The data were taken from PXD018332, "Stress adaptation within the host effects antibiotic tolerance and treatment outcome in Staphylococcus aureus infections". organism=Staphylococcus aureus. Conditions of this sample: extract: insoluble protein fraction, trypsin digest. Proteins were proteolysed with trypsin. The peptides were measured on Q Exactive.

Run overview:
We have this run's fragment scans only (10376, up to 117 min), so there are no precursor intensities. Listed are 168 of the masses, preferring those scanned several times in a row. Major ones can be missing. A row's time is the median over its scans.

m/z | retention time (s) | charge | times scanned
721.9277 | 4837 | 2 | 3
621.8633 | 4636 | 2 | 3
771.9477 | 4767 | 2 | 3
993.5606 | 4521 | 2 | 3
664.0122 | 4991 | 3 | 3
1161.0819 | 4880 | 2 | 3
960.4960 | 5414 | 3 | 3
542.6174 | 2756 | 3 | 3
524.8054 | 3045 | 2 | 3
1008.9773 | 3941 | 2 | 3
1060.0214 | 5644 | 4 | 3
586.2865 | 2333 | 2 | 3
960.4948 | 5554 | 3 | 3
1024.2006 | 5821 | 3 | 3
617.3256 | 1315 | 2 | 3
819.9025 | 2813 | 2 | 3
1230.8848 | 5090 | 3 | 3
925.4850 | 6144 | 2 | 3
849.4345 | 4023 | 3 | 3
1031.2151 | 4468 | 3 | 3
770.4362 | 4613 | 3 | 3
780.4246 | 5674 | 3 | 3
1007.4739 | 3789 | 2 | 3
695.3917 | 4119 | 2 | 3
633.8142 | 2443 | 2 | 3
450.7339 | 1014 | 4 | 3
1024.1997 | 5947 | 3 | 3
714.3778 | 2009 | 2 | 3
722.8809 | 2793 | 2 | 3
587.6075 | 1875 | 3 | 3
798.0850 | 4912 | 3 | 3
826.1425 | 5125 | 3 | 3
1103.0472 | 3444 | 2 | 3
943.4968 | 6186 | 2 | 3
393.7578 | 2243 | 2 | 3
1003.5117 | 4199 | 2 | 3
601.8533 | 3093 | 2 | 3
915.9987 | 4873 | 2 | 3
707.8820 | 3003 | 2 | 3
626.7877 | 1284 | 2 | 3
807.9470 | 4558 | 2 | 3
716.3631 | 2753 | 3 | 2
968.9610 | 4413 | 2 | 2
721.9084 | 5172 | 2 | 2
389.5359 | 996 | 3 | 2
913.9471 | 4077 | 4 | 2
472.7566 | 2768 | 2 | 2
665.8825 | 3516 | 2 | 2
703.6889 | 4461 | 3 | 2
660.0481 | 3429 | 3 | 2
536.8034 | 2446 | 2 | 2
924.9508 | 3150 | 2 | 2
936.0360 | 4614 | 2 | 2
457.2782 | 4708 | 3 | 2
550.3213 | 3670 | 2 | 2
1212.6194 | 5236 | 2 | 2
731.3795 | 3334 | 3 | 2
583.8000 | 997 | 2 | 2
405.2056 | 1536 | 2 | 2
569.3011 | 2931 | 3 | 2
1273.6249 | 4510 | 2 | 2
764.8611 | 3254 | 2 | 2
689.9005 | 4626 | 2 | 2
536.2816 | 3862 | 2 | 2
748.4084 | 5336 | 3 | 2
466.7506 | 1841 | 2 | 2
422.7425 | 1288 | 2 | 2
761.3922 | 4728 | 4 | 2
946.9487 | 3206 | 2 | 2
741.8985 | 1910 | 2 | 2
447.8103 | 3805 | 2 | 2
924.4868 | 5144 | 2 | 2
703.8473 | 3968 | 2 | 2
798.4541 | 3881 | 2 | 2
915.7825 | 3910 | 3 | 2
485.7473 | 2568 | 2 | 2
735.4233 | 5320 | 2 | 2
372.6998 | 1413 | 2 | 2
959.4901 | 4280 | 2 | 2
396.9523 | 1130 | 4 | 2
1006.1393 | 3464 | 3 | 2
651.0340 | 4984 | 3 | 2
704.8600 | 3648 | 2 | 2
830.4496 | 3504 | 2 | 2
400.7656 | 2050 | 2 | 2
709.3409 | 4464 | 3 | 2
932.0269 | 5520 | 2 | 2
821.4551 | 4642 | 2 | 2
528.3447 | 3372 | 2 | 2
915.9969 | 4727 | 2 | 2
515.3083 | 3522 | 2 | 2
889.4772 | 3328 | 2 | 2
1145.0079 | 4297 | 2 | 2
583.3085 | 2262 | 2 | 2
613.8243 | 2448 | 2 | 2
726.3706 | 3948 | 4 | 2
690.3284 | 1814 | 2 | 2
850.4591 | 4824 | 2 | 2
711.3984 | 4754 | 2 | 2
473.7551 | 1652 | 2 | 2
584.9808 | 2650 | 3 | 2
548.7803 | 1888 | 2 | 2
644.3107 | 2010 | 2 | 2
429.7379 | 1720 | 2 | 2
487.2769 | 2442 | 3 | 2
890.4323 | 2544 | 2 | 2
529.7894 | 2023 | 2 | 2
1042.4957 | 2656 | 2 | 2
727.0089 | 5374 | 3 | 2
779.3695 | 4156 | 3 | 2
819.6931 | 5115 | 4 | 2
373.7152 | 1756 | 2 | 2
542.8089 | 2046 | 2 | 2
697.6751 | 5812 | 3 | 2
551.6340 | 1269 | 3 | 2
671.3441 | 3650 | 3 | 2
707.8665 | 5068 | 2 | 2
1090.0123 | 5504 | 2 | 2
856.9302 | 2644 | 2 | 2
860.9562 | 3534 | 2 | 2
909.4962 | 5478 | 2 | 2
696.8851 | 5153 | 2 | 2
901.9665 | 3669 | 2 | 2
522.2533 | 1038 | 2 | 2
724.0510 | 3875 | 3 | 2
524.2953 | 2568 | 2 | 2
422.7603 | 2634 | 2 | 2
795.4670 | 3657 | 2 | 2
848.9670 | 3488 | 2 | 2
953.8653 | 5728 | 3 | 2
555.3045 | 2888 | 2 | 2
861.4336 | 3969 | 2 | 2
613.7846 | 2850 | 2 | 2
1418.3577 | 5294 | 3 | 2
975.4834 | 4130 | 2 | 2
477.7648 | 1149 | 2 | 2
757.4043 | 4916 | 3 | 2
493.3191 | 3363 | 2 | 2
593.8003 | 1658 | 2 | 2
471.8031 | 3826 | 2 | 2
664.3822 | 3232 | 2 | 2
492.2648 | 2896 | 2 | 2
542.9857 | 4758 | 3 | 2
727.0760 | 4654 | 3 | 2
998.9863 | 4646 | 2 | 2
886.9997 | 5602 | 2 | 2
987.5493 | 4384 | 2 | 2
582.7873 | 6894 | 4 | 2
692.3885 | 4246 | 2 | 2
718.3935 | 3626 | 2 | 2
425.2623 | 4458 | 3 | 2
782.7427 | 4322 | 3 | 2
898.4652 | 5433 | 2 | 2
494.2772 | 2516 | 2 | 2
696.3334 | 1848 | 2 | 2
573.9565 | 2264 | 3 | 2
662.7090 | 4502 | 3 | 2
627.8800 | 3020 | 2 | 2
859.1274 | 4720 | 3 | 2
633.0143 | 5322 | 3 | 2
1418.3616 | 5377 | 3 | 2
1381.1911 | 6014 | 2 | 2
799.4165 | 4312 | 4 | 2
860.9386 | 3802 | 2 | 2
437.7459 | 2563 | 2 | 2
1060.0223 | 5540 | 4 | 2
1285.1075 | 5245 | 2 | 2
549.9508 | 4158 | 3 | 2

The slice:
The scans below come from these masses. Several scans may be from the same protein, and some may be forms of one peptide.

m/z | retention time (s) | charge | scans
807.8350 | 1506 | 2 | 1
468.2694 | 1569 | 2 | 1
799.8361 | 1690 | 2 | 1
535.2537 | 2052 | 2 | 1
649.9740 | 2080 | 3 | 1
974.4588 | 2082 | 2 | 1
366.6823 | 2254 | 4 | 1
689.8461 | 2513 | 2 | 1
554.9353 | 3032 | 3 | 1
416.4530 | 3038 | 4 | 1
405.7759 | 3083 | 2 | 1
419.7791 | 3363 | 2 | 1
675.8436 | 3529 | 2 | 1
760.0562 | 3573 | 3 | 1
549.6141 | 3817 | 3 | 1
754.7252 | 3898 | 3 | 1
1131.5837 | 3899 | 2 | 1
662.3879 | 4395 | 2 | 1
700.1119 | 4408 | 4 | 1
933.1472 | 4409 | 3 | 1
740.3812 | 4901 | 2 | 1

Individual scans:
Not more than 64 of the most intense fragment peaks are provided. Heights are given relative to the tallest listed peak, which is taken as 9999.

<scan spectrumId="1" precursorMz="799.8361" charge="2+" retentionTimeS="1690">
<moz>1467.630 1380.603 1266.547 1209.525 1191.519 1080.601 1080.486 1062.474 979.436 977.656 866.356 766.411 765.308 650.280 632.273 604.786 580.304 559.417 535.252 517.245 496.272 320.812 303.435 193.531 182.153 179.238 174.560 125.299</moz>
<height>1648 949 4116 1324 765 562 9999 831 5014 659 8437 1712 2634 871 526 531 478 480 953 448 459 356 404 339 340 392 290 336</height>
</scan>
Labelled peaks: 535.252 -> y4 | 650.280 -> y5 | 765.308 -> y6 | 866.356 -> y7 | 979.436 -> y8 | 1080.486 -> y9 | 1209.525 -> y10 | 1266.547 -> y11 | 1380.603 -> y12 | 1467.630 -> y13 | 517.245 -> y4-18 | 632.273 -> y5-18 | 1062.474 -> y9-18 | 1191.519 -> y10-18
Peptide matches: {"MSNGETLTDDEQMK": "99%"}
From: FMN-dependent NADH:quinone oxidoreductase (azoR, Q99X11)

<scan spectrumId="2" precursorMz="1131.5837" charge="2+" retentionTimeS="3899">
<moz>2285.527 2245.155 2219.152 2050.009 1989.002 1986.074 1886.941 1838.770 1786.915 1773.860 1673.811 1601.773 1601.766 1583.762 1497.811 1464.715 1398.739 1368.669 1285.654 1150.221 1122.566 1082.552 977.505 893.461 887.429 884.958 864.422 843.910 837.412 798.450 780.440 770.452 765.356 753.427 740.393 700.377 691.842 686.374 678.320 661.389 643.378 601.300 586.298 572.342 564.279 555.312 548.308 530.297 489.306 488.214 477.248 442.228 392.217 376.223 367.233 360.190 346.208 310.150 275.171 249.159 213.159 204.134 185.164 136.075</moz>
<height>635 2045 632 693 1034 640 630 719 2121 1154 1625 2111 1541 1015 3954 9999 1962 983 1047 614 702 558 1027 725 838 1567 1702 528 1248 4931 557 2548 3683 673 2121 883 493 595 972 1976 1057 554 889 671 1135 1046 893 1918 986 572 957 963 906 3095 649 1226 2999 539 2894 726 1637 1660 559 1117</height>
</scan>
Labelled peaks: 204.134 -> y2 | 275.171 -> y3 | 346.208 -> y4 | 477.248 -> y5 | 564.279 -> y6 | 678.320 -> y7 | 765.356 -> y8 | 864.422 -> y9 | 977.505 -> y10 | 1464.715 -> y14 | 1601.773 -> y15 | 1773.860 -> y17 | 887.429 -> y17^2+ | 1886.941 -> y18 | 2050.009 -> y19 | 213.159 -> b2 | 376.223 -> b3 | 489.306 -> b4 | 661.389 -> b6 | 798.450 -> b7 | 1285.654 -> b11 | 1398.739 -> b12 | 1497.811 -> b13 | 893.461 -> b16^2+ | 1583.762 -> y15-18 | 572.342 -> b5-18 | 643.378 -> b6-18 | 780.440 -> b7-18 | 185.164 -> a2 | 770.452 -> a7 | 1122.566 -> parent-18^2+ | 310.150 -> internal-TAH | 488.214 -> internal-PFNE | 601.300 -> internal-PFNEL | 136.075 -> imm(Y)
Peptide matches: {"VLYITAHPFNELVSNSMAAGK": "99%"}
From: FMN-dependent NADH:quinone oxidoreductase (azoR, Q99X11)

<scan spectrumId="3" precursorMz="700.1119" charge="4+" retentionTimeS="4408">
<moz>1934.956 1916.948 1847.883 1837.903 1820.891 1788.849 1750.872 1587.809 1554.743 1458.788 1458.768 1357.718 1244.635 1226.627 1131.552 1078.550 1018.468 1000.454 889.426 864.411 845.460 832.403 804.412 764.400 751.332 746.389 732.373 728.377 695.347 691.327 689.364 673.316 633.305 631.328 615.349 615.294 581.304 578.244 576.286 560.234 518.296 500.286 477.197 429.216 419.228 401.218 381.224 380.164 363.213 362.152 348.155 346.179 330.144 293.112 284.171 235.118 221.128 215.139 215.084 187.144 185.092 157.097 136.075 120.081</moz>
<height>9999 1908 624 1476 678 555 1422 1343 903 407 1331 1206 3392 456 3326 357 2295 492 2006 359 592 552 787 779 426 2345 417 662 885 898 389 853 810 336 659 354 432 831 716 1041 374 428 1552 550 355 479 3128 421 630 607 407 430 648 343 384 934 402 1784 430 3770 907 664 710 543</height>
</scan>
Labelled peaks: 284.171 -> y2 | 381.224 -> y3 | 581.304 -> y5 | 695.347 -> y6 | 832.403 -> y7 | 889.426 -> y8 | 1018.468 -> y9 | 1131.552 -> y10 | 1244.635 -> y11 | 1357.718 -> y12 | 1458.768 -> y13 | 1587.809 -> y14 | 1750.872 -> y15 | 1837.903 -> y16 | 1934.956 -> y17 | 1226.627 -> y22^2+ | 215.139 -> b2 | 346.179 -> b3 | 764.400 -> b7 | 363.213 -> y3-18 | 1000.454 -> y9-18 | 1820.891 -> y16-17 | 1916.948 -> y17-18 | 429.216 -> b4-18 | 576.286 -> b5-18 | 689.364 -> b6-18 | 746.389 -> b7-18 | 845.460 -> b8-18 | 187.144 -> a2 | 157.097 -> internal-GV | 185.092 -> internal-PS | 235.118 -> internal-PH | 293.112 -> internal-YE | 330.144 -> internal-PSY-18 | 348.155 -> internal-PSY | 362.152 -> internal-MTF-18 | 380.164 -> internal-MTF | 419.228 -> internal-TFLG | 477.197 -> internal-PSYE | 578.244 -> internal-PSYET | 691.327 -> internal-PSYETI | 120.081 -> imm(F) | 136.075 -> imm(Y)
Peptide matches: {"TIMTFLGVPSYETIIIEGHNAEPHK": "99%"}
From: FMN-dependent NADH:quinone oxidoreductase (azoR, Q99X11)

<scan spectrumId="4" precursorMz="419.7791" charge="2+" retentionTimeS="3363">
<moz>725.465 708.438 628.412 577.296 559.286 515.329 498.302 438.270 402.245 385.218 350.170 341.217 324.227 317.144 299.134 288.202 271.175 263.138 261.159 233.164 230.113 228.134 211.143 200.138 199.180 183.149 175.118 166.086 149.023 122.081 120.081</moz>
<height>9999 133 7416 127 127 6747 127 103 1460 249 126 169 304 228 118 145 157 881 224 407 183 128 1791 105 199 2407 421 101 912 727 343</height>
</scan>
Labelled peaks: 175.118 -> y1 | 288.202 -> y2 | 402.245 -> y3 | 515.329 -> y4 | 628.412 -> y5 | 725.465 -> y6 | 211.143 -> b2 | 324.227 -> b3 | 271.175 -> y2-17 | 385.218 -> y3-17 | 498.302 -> y4-17 | 708.438 -> y6-17 | 183.149 -> a2 | 200.138 -> internal-IN-28 | 228.134 -> internal-IN | 341.217 -> internal-LIN | 438.270 -> internal-PLIN
Peptide matches: {"LPLINLR": "99%"}
From: Cardiolipin synthase (cls, P63800)

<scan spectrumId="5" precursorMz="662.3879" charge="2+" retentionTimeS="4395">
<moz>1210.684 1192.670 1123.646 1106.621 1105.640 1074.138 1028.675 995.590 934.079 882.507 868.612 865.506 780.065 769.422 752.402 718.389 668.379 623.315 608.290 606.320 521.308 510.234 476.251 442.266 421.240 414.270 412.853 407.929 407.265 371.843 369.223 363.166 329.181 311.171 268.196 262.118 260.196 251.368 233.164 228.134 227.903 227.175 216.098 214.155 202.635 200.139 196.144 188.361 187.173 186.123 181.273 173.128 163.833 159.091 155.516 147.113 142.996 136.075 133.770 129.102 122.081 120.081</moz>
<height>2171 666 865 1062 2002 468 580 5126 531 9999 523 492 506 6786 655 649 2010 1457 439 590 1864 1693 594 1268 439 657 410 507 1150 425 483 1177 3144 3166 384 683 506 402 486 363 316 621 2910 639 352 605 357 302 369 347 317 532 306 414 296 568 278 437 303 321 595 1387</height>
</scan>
Labelled peaks: 147.113 -> y1 | 260.196 -> y2 | 407.265 -> y3 | 521.308 -> y4 | 668.379 -> y5 | 769.422 -> y6 | 882.507 -> y7 | 995.590 -> y8 | 1123.646 -> y9 | 1210.684 -> y10 | 329.181 -> b3 | 442.266 -> b4 | 129.102 -> y1-18 | 752.402 -> y6-17 | 1105.640 -> y9-18 | 1106.621 -> y9-17 | 1192.670 -> y10-18 | 311.171 -> b3-18 | 173.128 -> a2 | 414.270 -> a4 | 216.098 -> internal-SQ | 227.175 -> internal-IL | 262.118 -> internal-FN | 363.166 -> internal-TFN | 476.251 -> internal-LTFN | 510.234 -> internal-TFNF | 120.081 -> imm(F)
Peptide matches: {"ISQILTFNFIK": "99%"}
From: Leukocidin-F subunit (lukF, P31715) (or a close relative)

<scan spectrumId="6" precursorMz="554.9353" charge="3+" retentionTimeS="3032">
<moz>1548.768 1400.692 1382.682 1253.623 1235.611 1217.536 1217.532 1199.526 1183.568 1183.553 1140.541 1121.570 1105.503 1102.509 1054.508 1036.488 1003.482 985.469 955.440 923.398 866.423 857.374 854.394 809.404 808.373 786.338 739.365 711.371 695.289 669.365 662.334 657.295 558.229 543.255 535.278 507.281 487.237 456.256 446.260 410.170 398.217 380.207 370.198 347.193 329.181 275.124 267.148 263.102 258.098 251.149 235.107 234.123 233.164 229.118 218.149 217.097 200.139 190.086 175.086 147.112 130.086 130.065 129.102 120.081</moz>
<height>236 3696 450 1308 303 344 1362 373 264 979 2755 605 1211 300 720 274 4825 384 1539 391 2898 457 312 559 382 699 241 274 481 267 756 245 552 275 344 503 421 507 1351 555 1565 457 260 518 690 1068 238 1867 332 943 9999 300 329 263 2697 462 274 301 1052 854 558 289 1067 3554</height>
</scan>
Labelled peaks: 147.112 -> y1 | 218.149 -> y2 | 347.193 -> y3 | 446.260 -> y4 | 662.334 -> y6 | 809.404 -> y7 | 866.423 -> y8 | 1003.482 -> y9 | 1140.541 -> y10 | 1253.623 -> y11 | 1400.692 -> y12 | 263.102 -> b2 | 410.170 -> b3 | 854.394 -> b7 | 1102.509 -> b9 | 1217.536 -> b10 | 129.102 -> y1-18 | 130.086 -> y1-17 | 200.139 -> y2-18 | 329.181 -> y3-18 | 985.469 -> y9-18 | 1235.611 -> y11-18 | 1382.682 -> y12-18 | 1199.526 -> b10-18 | 235.107 -> a2 | 229.118 -> internal-VE | 251.149 -> internal-LH | 275.124 -> internal-HH | 398.217 -> internal-FLH | 535.278 -> internal-FLHH | 120.081 -> imm(F)
Peptide matches: {"DFFLHHGFTDVEAK": "99%"}
From: Uncharacterized N-acetyltransferase SAV1176 (SAV1176, Q931T2) (or a close relative)

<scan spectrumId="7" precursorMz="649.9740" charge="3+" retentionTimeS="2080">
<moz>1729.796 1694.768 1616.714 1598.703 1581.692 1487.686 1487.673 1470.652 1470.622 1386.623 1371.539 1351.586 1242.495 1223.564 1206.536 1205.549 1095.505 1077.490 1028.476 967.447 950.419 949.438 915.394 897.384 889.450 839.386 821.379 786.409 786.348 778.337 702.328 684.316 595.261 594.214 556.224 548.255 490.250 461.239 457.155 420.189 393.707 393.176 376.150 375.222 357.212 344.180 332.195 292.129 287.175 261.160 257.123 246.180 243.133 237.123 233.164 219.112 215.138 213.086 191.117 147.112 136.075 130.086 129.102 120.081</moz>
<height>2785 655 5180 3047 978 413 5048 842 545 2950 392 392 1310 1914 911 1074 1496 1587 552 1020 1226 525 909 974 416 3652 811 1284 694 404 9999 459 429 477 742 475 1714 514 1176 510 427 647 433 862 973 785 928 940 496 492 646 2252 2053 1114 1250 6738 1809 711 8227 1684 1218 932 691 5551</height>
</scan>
Labelled peaks: 147.112 -> y1 | 246.180 -> y2 | 375.222 -> y3 | 490.250 -> y4 | 702.328 -> y6 | 839.386 -> y7 | 967.447 -> y8 | 1095.505 -> y9 | 548.255 -> y9^2+ | 1223.564 -> y10 | 1386.623 -> y11 | 1487.673 -> y12 | 1616.714 -> y13 | 1729.796 -> y14 | 219.112 -> b2 | 332.195 -> b3 | 461.239 -> b4 | 129.102 -> y1-18 | 130.086 -> y1-17 | 357.212 -> y3-18 | 684.316 -> y6-18 | 821.379 -> y7-18 | 949.438 -> y8-18 | 950.419 -> y8-17 | 1077.490 -> y9-18 | 1205.549 -> y10-18 | 1206.536 -> y10-17 | 1470.652 -> y12-17 | 1598.703 -> y13-18 | 778.337 -> b13-18^2+ | 191.117 -> a2 | 213.086 -> internal-PD | 215.138 -> internal-IE-28 | 233.164 -> internal-FI-28 | 243.133 -> internal-IE | 257.123 -> internal-QQ | 261.160 -> internal-FI | 292.129 -> internal-YQ | 344.180 -> internal-IET | 393.176 -> internal-TYQ | 420.189 -> internal-YQQ | 457.155 -> internal-PDDE | 556.224 -> internal-PDDEV | 120.081 -> imm(F) | 136.075 -> imm(Y)
Peptide matches: {"AFIETYQQQHPDDEVK": "99%"}
From: FMN-dependent NADH:quinone oxidoreductase (azoR, Q99X11)

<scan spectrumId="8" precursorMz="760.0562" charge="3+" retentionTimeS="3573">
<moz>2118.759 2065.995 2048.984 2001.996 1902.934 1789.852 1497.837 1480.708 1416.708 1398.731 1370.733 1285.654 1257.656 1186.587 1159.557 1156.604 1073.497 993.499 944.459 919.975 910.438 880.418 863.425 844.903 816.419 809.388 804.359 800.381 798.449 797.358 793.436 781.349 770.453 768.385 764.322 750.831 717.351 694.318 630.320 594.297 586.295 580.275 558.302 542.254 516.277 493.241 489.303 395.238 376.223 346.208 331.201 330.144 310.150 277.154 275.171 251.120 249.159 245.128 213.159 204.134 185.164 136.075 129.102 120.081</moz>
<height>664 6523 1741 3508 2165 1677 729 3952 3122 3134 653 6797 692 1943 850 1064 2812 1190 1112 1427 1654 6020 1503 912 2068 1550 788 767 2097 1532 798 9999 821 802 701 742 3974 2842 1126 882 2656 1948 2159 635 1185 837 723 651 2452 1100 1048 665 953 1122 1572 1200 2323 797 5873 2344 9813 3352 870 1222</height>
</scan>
Against scan 2, this peptide measures about 15.99 Da heavier. Shared peaks include scan 2's b3, b4, b7, b11, b12, y2, y3 and y4. Moved by the same mass: that scan's y5 to 493.241, y6 to 580.275, y7 to 694.318, y8 to 781.349, y9 to 880.418.
Labelled peaks: 204.134 -> y2 | 275.171 -> y3 | 346.208 -> y4 | 493.241 -> y5 | 580.275 -> y6 | 694.318 -> y7 | 781.349 -> y8 | 880.418 -> y9 | 993.499 -> y10 | 1480.708 -> y14 | 809.388 -> y15^2+ | 844.903 -> y16^2+ | 1789.852 -> y17 | 1902.934 -> y18 | 2065.995 -> y19 | 213.159 -> b2 | 376.223 -> b3 | 489.303 -> b4 | 798.449 -> b7 | 1156.604 -> b10 | 1285.654 -> b11 | 1398.731 -> b12 | 129.102 -> y1-18 | 516.277 -> y6-64 | 630.320 -> y7-64 | 717.351 -> y8-64 | 764.322 -> y8-17 | 816.419 -> y9-64 | 1416.708 -> y14-64 | 800.381 -> y15-18^2+ | 2001.996 -> y19-64 | 2048.984 -> y19-17 | 185.164 -> a2 | 770.453 -> a7 | 1257.656 -> a11 | 245.128 -> internal-PF | 249.159 -> internal-LY-28 | 277.154 -> internal-LY | 310.150 -> internal-TAH | 120.081 -> imm(F) | 136.075 -> imm(Y)
Peptide matches: {"VLYITAHPFNELVSNSM(+15.99)AAGK": "99%"}
From: FMN-dependent NADH:quinone oxidoreductase (azoR, Q99X11)

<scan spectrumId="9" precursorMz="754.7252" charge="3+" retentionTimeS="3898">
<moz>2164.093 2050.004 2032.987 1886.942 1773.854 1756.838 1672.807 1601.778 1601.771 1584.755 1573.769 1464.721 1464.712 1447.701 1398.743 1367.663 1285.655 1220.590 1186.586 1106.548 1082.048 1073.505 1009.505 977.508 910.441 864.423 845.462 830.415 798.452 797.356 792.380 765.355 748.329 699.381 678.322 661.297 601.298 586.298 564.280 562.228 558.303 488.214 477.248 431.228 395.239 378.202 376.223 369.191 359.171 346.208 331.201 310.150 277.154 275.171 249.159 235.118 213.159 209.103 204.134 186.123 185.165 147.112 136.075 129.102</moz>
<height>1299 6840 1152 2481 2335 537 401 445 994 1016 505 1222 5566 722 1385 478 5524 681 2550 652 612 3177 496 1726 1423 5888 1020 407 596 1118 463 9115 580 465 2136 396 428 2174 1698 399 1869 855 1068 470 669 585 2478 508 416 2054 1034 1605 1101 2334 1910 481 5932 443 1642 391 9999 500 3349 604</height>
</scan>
Same neutral mass as scan 2, at another charge and at about the same time. The peaks in common include that scan's y8, y9, y10, y14, y15, y17, y18 and y19.
Labelled peaks: 147.112 -> y1 | 204.134 -> y2 | 275.171 -> y3 | 346.208 -> y4 | 477.248 -> y5 | 564.280 -> y6 | 678.322 -> y7 | 765.355 -> y8 | 864.423 -> y9 | 977.508 -> y10 | 1106.548 -> y11 | 1220.590 -> y12 | 1367.663 -> y13 | 1464.712 -> y14 | 1601.771 -> y15 | 1672.807 -> y16 | 1773.854 -> y17 | 1886.942 -> y18 | 2050.004 -> y19 | 1082.048 -> y20^2+ | 213.159 -> b2 | 376.223 -> b3 | 798.452 -> b7 | 1285.655 -> b11 | 1398.743 -> b12 | 129.102 -> y1-18 | 186.123 -> y2-18 | 661.297 -> y7-17 | 748.329 -> y8-17 | 1584.755 -> y15-17 | 792.380 -> y15-18^2+ | 1756.838 -> y17-17 | 2032.987 -> y19-17 | 185.165 -> a2 | 209.103 -> internal-AH | 235.118 -> internal-HP | 249.159 -> internal-LY-28 | 277.154 -> internal-LY | 310.150 -> internal-TAH | 359.171 -> internal-PFN | 378.202 -> internal-YIT | 488.214 -> internal-PFNE | 601.298 -> internal-PFNEL | 136.075 -> imm(Y)
Peptide matches: {"VLYITAHPFNELVSNSMAAGK": "99%"}
From: FMN-dependent NADH:quinone oxidoreductase (azoR, Q99X11)

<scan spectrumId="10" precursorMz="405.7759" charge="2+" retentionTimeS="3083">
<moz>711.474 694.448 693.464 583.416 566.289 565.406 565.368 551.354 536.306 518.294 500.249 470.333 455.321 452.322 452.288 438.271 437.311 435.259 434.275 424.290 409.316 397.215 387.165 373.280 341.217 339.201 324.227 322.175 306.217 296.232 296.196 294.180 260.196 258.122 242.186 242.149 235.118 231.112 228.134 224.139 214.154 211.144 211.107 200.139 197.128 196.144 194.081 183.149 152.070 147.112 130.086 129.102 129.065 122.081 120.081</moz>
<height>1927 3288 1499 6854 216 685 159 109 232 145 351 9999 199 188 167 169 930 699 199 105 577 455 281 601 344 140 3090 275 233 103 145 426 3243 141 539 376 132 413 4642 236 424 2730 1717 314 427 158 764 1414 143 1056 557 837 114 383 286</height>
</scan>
Labelled peaks: none made
Peptide matches: unidentified

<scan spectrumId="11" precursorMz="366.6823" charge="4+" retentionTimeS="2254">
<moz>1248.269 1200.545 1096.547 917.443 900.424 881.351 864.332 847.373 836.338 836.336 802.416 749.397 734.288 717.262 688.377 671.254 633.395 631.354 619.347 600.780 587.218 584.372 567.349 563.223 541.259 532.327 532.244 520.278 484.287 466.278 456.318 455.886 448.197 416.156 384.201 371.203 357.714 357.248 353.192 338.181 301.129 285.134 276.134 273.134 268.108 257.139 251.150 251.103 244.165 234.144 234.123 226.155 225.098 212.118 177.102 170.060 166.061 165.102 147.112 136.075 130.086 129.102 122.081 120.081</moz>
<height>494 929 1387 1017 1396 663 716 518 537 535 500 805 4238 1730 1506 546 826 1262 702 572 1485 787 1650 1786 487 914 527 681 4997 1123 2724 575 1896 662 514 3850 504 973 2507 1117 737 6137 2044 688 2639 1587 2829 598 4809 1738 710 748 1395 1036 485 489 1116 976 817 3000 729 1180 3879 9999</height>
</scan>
Labelled peaks: 147.112 -> y1 | 234.144 -> y2 | 371.203 -> y3 | 484.287 -> y4 | 631.354 -> y5 | 688.377 -> y6 | 802.416 -> y7 | 917.443 -> y8 | 384.201 -> b3 | 129.102 -> y1-18 | 130.086 -> y1-17 | 353.192 -> y3-18 | 177.102 -> y3-18^2+ | 466.278 -> y4-18 | 900.424 -> y8-17 | 532.244 -> y9-17^2+ | 1200.545 -> y10-17 | 600.780 -> y10-17^2+ | 338.181 -> internal-LHS | 416.156 -> internal-HYD | 448.197 -> internal-FHY | 563.223 -> internal-FHYD | 120.081 -> imm(F) | 136.075 -> imm(Y)
Peptide matches: {"VFHYDNGFLHSK": "99%"}
From: Cardiolipin synthase (cls, P63800)

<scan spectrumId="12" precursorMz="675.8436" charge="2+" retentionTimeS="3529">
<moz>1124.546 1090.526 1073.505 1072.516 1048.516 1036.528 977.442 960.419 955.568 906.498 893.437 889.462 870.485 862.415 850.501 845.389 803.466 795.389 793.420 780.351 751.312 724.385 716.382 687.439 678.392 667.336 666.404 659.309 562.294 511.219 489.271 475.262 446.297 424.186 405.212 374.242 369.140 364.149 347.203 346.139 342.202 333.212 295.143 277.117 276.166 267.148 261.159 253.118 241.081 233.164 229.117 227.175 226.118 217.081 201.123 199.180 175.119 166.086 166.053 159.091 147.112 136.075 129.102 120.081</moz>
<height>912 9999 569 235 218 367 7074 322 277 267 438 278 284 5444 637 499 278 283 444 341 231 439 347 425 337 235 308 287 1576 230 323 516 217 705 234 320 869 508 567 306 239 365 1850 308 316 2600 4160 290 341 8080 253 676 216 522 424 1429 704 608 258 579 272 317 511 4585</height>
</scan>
Labelled peaks: 175.119 -> y1 | 276.166 -> y2 | 347.203 -> y3 | 475.262 -> y4 | 562.294 -> y5 | 862.415 -> y7 | 977.442 -> y8 | 1090.526 -> y9 | 261.159 -> b2 | 374.242 -> b3 | 489.271 -> b4 | 659.309 -> y6-17 | 845.389 -> y7-17 | 960.419 -> y8-17 | 1072.516 -> y9-18 | 1073.505 -> y9-17 | 233.164 -> a2 | 199.180 -> internal-IL-28 | 201.123 -> internal-LD-28 | 227.175 -> internal-IL | 229.117 -> internal-LD | 342.202 -> internal-ILD | 120.081 -> imm(F) | 159.091 -> imm(W)
Peptide matches: {"FILDWNSQATR": "99%"}
From: Cardiolipin synthase (cls, P63800)
Likely co-fragmented peptide: EEQLYQLIVSK [z=2] - 147.112 -> y1 | 333.212 -> y3 | 446.297 -> y4 | 687.439 -> y6 | 850.501 -> y7

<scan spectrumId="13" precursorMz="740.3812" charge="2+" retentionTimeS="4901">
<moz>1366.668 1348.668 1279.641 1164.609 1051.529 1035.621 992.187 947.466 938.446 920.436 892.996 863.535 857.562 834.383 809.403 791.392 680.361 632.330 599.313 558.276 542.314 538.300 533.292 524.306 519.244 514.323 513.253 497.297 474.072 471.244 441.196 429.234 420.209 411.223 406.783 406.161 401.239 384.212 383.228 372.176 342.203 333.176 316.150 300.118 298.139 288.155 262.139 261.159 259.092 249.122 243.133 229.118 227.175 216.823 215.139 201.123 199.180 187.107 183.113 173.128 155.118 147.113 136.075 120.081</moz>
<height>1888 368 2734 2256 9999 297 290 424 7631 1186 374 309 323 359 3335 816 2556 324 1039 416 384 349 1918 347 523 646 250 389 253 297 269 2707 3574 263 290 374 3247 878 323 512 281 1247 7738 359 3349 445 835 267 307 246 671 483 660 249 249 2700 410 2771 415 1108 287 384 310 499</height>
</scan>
Labelled peaks: 147.113 -> y1 | 262.139 -> y2 | 333.176 -> y3 | 420.209 -> y4 | 533.292 -> y5 | 680.361 -> y6 | 809.403 -> y7 | 938.446 -> y8 | 1051.529 -> y9 | 1164.609 -> y10 | 1279.641 -> y11 | 1366.668 -> y12 | 201.123 -> b2 | 316.150 -> b3 | 429.234 -> b4 | 542.314 -> b5 | 947.466 -> b8 | 791.392 -> y7-18 | 920.436 -> y8-18 | 1348.668 -> y12-18 | 183.113 -> b2-18 | 298.139 -> b3-18 | 411.223 -> b4-18 | 524.306 -> b5-18 | 173.128 -> a2 | 288.155 -> a3 | 401.239 -> a4 | 514.323 -> a5 | 199.180 -> internal-IL-28 | 215.139 -> internal-LE-28 | 227.175 -> internal-IL | 229.118 -> internal-DI | 243.133 -> internal-LE | 259.092 -> internal-EE | 261.159 -> internal-FL | 342.203 -> internal-DIL | 372.176 -> internal-LEE | 406.161 -> internal-EEF | 471.244 -> internal-DILE | 519.244 -> internal-LEEF | 120.081 -> imm(F)
Peptide matches: {"LSDILEEFLSADK": "99%"}
From: FMN-dependent NADH:quinone oxidoreductase (azoR, Q99X11)

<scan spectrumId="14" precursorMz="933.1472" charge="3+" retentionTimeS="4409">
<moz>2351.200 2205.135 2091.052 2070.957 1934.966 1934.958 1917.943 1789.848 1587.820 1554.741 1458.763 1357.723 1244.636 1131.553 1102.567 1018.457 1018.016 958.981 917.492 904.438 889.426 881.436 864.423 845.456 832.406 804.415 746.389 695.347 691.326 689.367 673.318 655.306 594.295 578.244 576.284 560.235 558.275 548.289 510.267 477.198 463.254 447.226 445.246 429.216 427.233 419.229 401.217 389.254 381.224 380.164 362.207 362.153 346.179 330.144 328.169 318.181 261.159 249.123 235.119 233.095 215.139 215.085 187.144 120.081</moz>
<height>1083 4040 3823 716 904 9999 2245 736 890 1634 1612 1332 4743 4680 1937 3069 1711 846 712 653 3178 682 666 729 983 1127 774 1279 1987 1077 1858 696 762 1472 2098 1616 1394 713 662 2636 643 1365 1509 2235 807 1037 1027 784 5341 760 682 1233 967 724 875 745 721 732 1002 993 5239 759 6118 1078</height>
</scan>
The same neutral mass as scan 3, in a different charge state and at about the same time. Shared peaks include scan 3's y7, y8, y10, y11, y12, y13, y14 and y17.
Labelled peaks: 381.224 -> y3 | 510.267 -> y4 | 695.347 -> y6 | 832.406 -> y7 | 889.426 -> y8 | 1131.553 -> y10 | 1244.636 -> y11 | 1357.723 -> y12 | 1458.763 -> y13 | 1587.820 -> y14 | 1934.958 -> y17 | 2091.052 -> y19 | 1102.567 -> y20^2+ | 2351.200 -> y21 | 215.139 -> b2 | 346.179 -> b3 | 447.226 -> b4 | 594.295 -> b5 | 1917.943 -> y17-17 | 958.981 -> y17-18^2+ | 328.169 -> b3-18 | 429.216 -> b4-18 | 576.284 -> b5-18 | 689.367 -> b6-18 | 746.389 -> b7-18 | 845.456 -> b8-18 | 187.144 -> a2 | 318.181 -> a3 | 419.229 -> a4 | 215.085 -> internal-MT-18 | 233.095 -> internal-MT | 235.119 -> internal-PH | 249.123 -> internal-TF | 261.159 -> internal-FL | 362.153 -> internal-MTF-18 | 362.207 -> internal-TFL | 380.164 -> internal-MTF | 477.198 -> internal-PSYE | 578.244 -> internal-PSYET | 691.326 -> internal-PSYETI | 120.081 -> imm(F)
Peptide matches: {"TIMTFLGVPSYETIIIEGHNAEPHK": "99%"}
From: FMN-dependent NADH:quinone oxidoreductase (azoR, Q99X11)

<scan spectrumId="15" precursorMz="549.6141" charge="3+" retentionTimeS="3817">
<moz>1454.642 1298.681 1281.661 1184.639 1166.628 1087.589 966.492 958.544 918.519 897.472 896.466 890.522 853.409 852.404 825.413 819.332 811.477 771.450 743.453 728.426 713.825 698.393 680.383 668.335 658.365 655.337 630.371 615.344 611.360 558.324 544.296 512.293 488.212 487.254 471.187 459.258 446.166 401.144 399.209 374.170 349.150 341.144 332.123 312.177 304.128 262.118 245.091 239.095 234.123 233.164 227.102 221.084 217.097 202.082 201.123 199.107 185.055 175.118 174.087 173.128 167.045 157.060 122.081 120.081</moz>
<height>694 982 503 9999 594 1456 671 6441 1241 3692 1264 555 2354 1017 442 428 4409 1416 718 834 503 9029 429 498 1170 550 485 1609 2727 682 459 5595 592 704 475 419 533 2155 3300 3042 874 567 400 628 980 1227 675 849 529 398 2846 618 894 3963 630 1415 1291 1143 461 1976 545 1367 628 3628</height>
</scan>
Labelled peaks: 175.118 -> y1 | 312.177 -> y2 | 399.209 -> y3 | 512.293 -> y4 | 611.360 -> y5 | 698.393 -> y6 | 811.477 -> y7 | 958.544 -> y8 | 1087.589 -> y9 | 544.296 -> y9^2+ | 1184.639 -> y10 | 1298.681 -> y11 | 202.082 -> b2 | 349.150 -> b3 | 680.383 -> y6-18 | 1166.628 -> y10-18 | 1281.661 -> y11-17 | 185.055 -> b2-17 | 332.123 -> b3-17 | 446.166 -> b4-17 | 819.332 -> b7-17 | 174.087 -> a2 | 173.128 -> internal-LS-28 | 199.107 -> internal-PE-28 | 201.123 -> internal-LS | 227.102 -> internal-PE | 234.123 -> internal-NF-28 | 262.118 -> internal-NF | 341.144 -> internal-NPE | 374.170 -> internal-PEF | 487.254 -> internal-PEFL | 488.212 -> internal-FNPE | 120.081 -> imm(F)
Peptide matches: {"SNFNPEFLSVLSHR": "99%"}
From: Leukocidin-F subunit (lukF, P31715) (or a close relative)
Likely co-fragmented peptide: RPIGSFIFLGPTGVGK [z=3] - 558.324 -> y6 | 615.344 -> y7 | 658.365 -> b6 | 728.426 -> y8 | 771.450 -> b7 | 918.519 -> b8

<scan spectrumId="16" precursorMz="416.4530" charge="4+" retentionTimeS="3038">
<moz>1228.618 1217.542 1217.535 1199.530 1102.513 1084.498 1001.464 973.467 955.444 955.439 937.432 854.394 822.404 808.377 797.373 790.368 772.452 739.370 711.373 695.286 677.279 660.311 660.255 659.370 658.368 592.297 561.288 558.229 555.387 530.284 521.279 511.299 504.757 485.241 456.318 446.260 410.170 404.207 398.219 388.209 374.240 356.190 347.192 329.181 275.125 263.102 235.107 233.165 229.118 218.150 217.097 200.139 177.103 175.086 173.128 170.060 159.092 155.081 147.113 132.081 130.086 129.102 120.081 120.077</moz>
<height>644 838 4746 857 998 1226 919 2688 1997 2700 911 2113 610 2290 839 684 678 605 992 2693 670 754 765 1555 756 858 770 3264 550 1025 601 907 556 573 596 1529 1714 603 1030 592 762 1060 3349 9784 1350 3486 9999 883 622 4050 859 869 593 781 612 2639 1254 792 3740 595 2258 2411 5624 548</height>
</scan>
The same neutral mass as scan 6, at another charge and at about the same time. The peaks in common include scan 6's b3, b7, b9, b10, y1, y2, y3 and y4.
Labelled peaks: 147.113 -> y1 | 218.150 -> y2 | 347.192 -> y3 | 446.260 -> y4 | 561.288 -> y5 | 263.102 -> b2 | 410.170 -> b3 | 660.311 -> b5 | 797.373 -> b6 | 854.394 -> b7 | 1001.464 -> b8 | 1102.513 -> b9 | 1217.535 -> b10 | 129.102 -> y1-18 | 130.086 -> y1-17 | 200.139 -> y2-18 | 329.181 -> y3-18 | 1084.498 -> b9-18 | 1199.530 -> b10-18 | 235.107 -> a2 | 973.467 -> a8 | 229.118 -> internal-VE | 275.125 -> internal-HH | 388.209 -> internal-LHH | 398.219 -> internal-FLH | 120.081 -> imm(F)
Peptide matches: {"DFFLHHGFTDVEAK": "99%"}
From: Uncharacterized N-acetyltransferase SAV1176 (SAV1176, Q931T2) (or a close relative)

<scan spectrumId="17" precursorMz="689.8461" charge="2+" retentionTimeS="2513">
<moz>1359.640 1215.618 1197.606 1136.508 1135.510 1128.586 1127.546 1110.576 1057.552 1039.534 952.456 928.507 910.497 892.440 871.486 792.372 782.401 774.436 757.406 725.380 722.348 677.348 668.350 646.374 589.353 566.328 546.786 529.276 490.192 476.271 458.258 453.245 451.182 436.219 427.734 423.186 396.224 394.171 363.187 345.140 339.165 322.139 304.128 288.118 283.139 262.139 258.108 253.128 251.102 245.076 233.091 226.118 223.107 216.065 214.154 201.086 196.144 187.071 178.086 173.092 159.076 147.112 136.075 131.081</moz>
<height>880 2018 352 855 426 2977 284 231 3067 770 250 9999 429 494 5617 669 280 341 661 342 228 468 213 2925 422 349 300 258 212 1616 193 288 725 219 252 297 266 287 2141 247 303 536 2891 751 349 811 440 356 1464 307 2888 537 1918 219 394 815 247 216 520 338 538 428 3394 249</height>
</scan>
Labelled peaks: 147.112 -> y1 | 262.139 -> y2 | 363.187 -> y3 | 476.271 -> y4 | 589.353 -> y5 | 646.374 -> y6 | 774.436 -> y7 | 871.486 -> y8 | 928.507 -> y9 | 1057.552 -> y10 | 529.276 -> y10^2+ | 1128.586 -> y11 | 1215.618 -> y12 | 251.102 -> b2 | 322.139 -> b3 | 451.182 -> b4 | 458.258 -> y4-18 | 757.406 -> y7-17 | 427.734 -> y8-17^2+ | 910.497 -> y9-18 | 1039.534 -> y10-18 | 1110.576 -> y11-18 | 1197.606 -> y12-18 | 233.091 -> b2-18 | 304.128 -> b3-18 | 490.192 -> b5-18 | 223.107 -> a2 | 423.186 -> a4 | 131.081 -> internal-SA-28 | 159.076 -> internal-SA | 173.092 -> internal-AE-28 | 187.071 -> internal-EG | 201.086 -> internal-AE | 226.118 -> internal-PQ | 258.108 -> internal-AEG | 283.139 -> internal-GPQ | 288.118 -> internal-SAE | 345.140 -> internal-SAEG | 396.224 -> internal-PQGL | 136.075 -> imm(Y)
Peptide matches: {"YSAEGPQGLLTDK": "99%"}
From: FMN-dependent NADH:quinone oxidoreductase (azoR, Q99X11)

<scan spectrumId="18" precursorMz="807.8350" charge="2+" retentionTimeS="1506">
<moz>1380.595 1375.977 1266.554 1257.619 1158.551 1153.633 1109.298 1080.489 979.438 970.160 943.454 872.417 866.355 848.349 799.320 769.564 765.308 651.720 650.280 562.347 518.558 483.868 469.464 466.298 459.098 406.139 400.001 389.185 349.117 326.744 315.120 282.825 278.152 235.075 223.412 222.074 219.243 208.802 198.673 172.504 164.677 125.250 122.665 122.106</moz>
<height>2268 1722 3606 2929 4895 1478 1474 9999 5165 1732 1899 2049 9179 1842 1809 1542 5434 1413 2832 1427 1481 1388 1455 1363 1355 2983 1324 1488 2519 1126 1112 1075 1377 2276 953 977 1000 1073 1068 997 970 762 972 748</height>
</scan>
Relative to scan 1, the neutral mass is about 16.00 Da heavier. Recurring here: scan 1's y5, y6, y7, y8, y9, y11 and y12.
Labelled peaks: 278.152 -> y2 | 650.280 -> y5 | 765.308 -> y6 | 866.355 -> y7 | 979.438 -> y8 | 1080.489 -> y9 | 1266.554 -> y11 | 1380.595 -> y12 | 235.075 -> b2 | 349.117 -> b3 | 406.139 -> b4 | 389.185 -> y3-17 | 848.349 -> y7-18 | 799.320 -> parent-17^2+
Peptide matches: {"M(+15.99)SNGETLTDDEQMK": "99%"}
From: FMN-dependent NADH:quinone oxidoreductase (azoR, Q99X11)

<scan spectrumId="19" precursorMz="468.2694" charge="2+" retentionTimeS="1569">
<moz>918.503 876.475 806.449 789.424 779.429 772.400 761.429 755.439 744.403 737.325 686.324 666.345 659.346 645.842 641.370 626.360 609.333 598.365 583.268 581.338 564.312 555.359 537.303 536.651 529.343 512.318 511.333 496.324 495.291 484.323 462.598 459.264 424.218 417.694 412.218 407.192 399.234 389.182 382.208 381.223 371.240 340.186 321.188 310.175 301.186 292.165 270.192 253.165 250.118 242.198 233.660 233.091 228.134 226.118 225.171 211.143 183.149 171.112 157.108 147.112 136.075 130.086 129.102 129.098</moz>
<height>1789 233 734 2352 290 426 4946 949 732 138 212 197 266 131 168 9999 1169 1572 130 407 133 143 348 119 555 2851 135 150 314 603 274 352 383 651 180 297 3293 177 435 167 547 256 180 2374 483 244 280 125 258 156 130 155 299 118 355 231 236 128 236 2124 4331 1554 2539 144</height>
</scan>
Labelled peaks: 147.112 -> y1 | 310.175 -> y2 | 424.218 -> y3 | 537.303 -> y4 | 666.345 -> y5 | 779.429 -> y6 | 270.192 -> b2 | 399.234 -> b3 | 512.318 -> b4 | 626.360 -> b5 | 789.424 -> b6 | 129.102 -> y1-18 | 130.086 -> y1-17 | 292.165 -> y2-18 | 407.192 -> y3-17 | 253.165 -> b2-17 | 381.223 -> b3-18 | 382.208 -> b3-17 | 495.291 -> b4-17 | 609.333 -> b5-17 | 772.400 -> b6-17 | 242.198 -> a2 | 371.240 -> a3 | 484.323 -> a4 | 598.365 -> a5 | 761.429 -> a6 | 459.264 -> parent-18^2+ | 228.134 -> internal-IN | 136.075 -> imm(Y)
Peptide matches: {"RLEINYK": "99%"}
From: Uncharacterized N-acetyltransferase SAV1176 (SAV1176, Q931T2) (or a close relative)

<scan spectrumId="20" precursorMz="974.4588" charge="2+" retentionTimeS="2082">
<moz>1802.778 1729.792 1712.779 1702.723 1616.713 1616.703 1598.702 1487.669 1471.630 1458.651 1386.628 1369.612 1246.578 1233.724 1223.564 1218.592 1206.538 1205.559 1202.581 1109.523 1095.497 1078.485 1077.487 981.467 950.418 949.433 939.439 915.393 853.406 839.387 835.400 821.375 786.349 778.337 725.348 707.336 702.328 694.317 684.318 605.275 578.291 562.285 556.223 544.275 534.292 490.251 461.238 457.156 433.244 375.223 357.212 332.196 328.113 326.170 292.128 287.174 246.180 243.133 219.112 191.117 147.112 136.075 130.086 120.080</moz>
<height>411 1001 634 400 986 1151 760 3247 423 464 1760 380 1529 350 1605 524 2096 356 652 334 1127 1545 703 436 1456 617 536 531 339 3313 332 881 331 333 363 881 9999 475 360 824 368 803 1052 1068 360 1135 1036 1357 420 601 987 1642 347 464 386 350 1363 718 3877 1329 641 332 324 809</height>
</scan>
Same neutral mass as scan 7, in a different charge state and at about the same time. The peaks in common include that scan's y6, y7, y9, y10, y11, y12, y13 and y14.
Labelled peaks: 147.112 -> y1 | 246.180 -> y2 | 375.223 -> y3 | 490.251 -> y4 | 605.275 -> y5 | 702.328 -> y6 | 839.387 -> y7 | 1095.497 -> y9 | 1223.564 -> y10 | 1386.628 -> y11 | 1487.669 -> y12 | 1616.713 -> y13 | 1729.792 -> y14 | 219.112 -> b2 | 332.196 -> b3 | 461.238 -> b4 | 562.285 -> b5 | 725.348 -> b6 | 853.406 -> b7 | 981.467 -> b8 | 1109.523 -> b9 | 1246.578 -> b10 | 1458.651 -> b12 | 1702.723 -> b14 | 130.086 -> y1-17 | 357.212 -> y3-18 | 684.318 -> y6-18 | 821.375 -> y7-18 | 949.433 -> y8-18 | 950.418 -> y8-17 | 1077.487 -> y9-18 | 1078.485 -> y9-17 | 1205.559 -> y10-18 | 1206.538 -> y10-17 | 1598.702 -> y13-18 | 1712.779 -> y14-17 | 544.275 -> b5-18 | 707.336 -> b6-18 | 835.400 -> b7-18 | 778.337 -> b13-18^2+ | 191.117 -> a2 | 433.244 -> a4 | 534.292 -> a5 | 1218.592 -> a10 | 243.133 -> internal-IE | 292.128 -> internal-YQ | 328.113 -> internal-PDD | 457.156 -> internal-PDDE | 556.223 -> internal-PDDEV | 120.080 -> imm(F) | 136.075 -> imm(Y)
Peptide matches: {"AFIETYQQQHPDDEVK": "99%"}
From: FMN-dependent NADH:quinone oxidoreductase (azoR, Q99X11)

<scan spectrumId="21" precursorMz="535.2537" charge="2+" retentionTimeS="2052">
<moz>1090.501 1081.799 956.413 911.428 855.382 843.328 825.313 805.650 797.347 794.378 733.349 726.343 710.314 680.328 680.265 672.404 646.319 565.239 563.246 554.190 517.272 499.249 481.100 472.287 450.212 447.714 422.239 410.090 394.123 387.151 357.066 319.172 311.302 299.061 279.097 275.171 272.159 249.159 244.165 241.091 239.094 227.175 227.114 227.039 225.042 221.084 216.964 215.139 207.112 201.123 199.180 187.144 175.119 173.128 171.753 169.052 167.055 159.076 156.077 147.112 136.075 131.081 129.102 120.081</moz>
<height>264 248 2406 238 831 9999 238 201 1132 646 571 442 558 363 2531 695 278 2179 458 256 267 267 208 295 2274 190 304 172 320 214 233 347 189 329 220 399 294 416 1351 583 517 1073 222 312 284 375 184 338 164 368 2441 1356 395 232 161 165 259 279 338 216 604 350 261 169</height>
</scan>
Labelled peaks: 175.119 -> y1 | 319.172 -> y3 | 450.212 -> y4 | 565.239 -> y5 | 680.265 -> y6 | 843.328 -> y7 | 956.413 -> y8 | 227.175 -> b2 | 825.313 -> y7-18 | 199.180 -> a2 | 279.097 -> internal-YD | 394.123 -> internal-YDD | 136.075 -> imm(Y)
Peptide matches: {"ILYDDMGSR": "99%"}
From: Cardiolipin synthase (cls, P63800)

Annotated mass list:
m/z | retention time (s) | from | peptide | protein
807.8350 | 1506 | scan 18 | M(+15.99)SNGETLTDDEQMK | azoR
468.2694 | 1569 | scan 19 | RLEINYK | SAV1176 (or a close relative)
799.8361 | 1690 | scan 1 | MSNGETLTDDEQMK | azoR
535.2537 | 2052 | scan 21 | ILYDDMGSR | cls
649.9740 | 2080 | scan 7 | AFIETYQQQHPDDEVK | azoR
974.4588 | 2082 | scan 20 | AFIETYQQQHPDDEVK | azoR
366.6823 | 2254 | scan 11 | VFHYDNGFLHSK | cls
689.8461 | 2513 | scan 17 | YSAEGPQGLLTDK | azoR
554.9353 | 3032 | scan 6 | DFFLHHGFTDVEAK | SAV1176 (or a close relative)
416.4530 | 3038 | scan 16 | DFFLHHGFTDVEAK | SAV1176 (or a close relative)
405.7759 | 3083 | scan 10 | unknown | -
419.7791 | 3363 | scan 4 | LPLINLR | cls
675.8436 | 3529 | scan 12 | FILDWNSQATR | cls
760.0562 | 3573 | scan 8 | VLYITAHPFNELVSNSM(+15.99)AAGK | azoR
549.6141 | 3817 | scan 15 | SNFNPEFLSVLSHR | lukF (or a close relative)
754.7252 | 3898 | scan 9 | VLYITAHPFNELVSNSMAAGK | azoR
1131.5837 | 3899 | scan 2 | VLYITAHPFNELVSNSMAAGK | azoR
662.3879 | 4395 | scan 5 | ISQILTFNFIK | lukF (or a close relative)
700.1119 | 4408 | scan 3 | TIMTFLGVPSYETIIIEGHNAEPHK | azoR
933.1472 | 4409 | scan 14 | TIMTFLGVPSYETIIIEGHNAEPHK | azoR
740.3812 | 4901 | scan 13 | LSDILEEFLSADK | azoR

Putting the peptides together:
- Scans 1, 2, 3, 7, 8, 9, 13, 14, 17, 18 and 20: 6 peptides of FMN-dependent NADH:quinone oxidoreductase (azoR, Q99X11). These scans cover residues 4-40, 63-76, 80-92, 124-136 and 165-189 of its 208 residues.
- Scans 4, 11, 12 and 21: 4 peptides of Cardiolipin synthase (cls, P63800). These scans cover residues 189-197, 222-228, 285-295 and 403-414 of its 494 residues.
- Scans 5 and 15: 2 peptides of Leukocidin-F subunit (lukF, P31715). These scans cover residues 58-68 and 243-256 of its 323 residues. Each could also come from a close relative.
- Scans 6, 16 and 19: 2 peptides of Uncharacterized N-acetyltransferase SAV1176 (SAV1176, Q931T2). These scans cover residues 6-12 and 121-134 of its 148 residues. Each could also come from a close relative.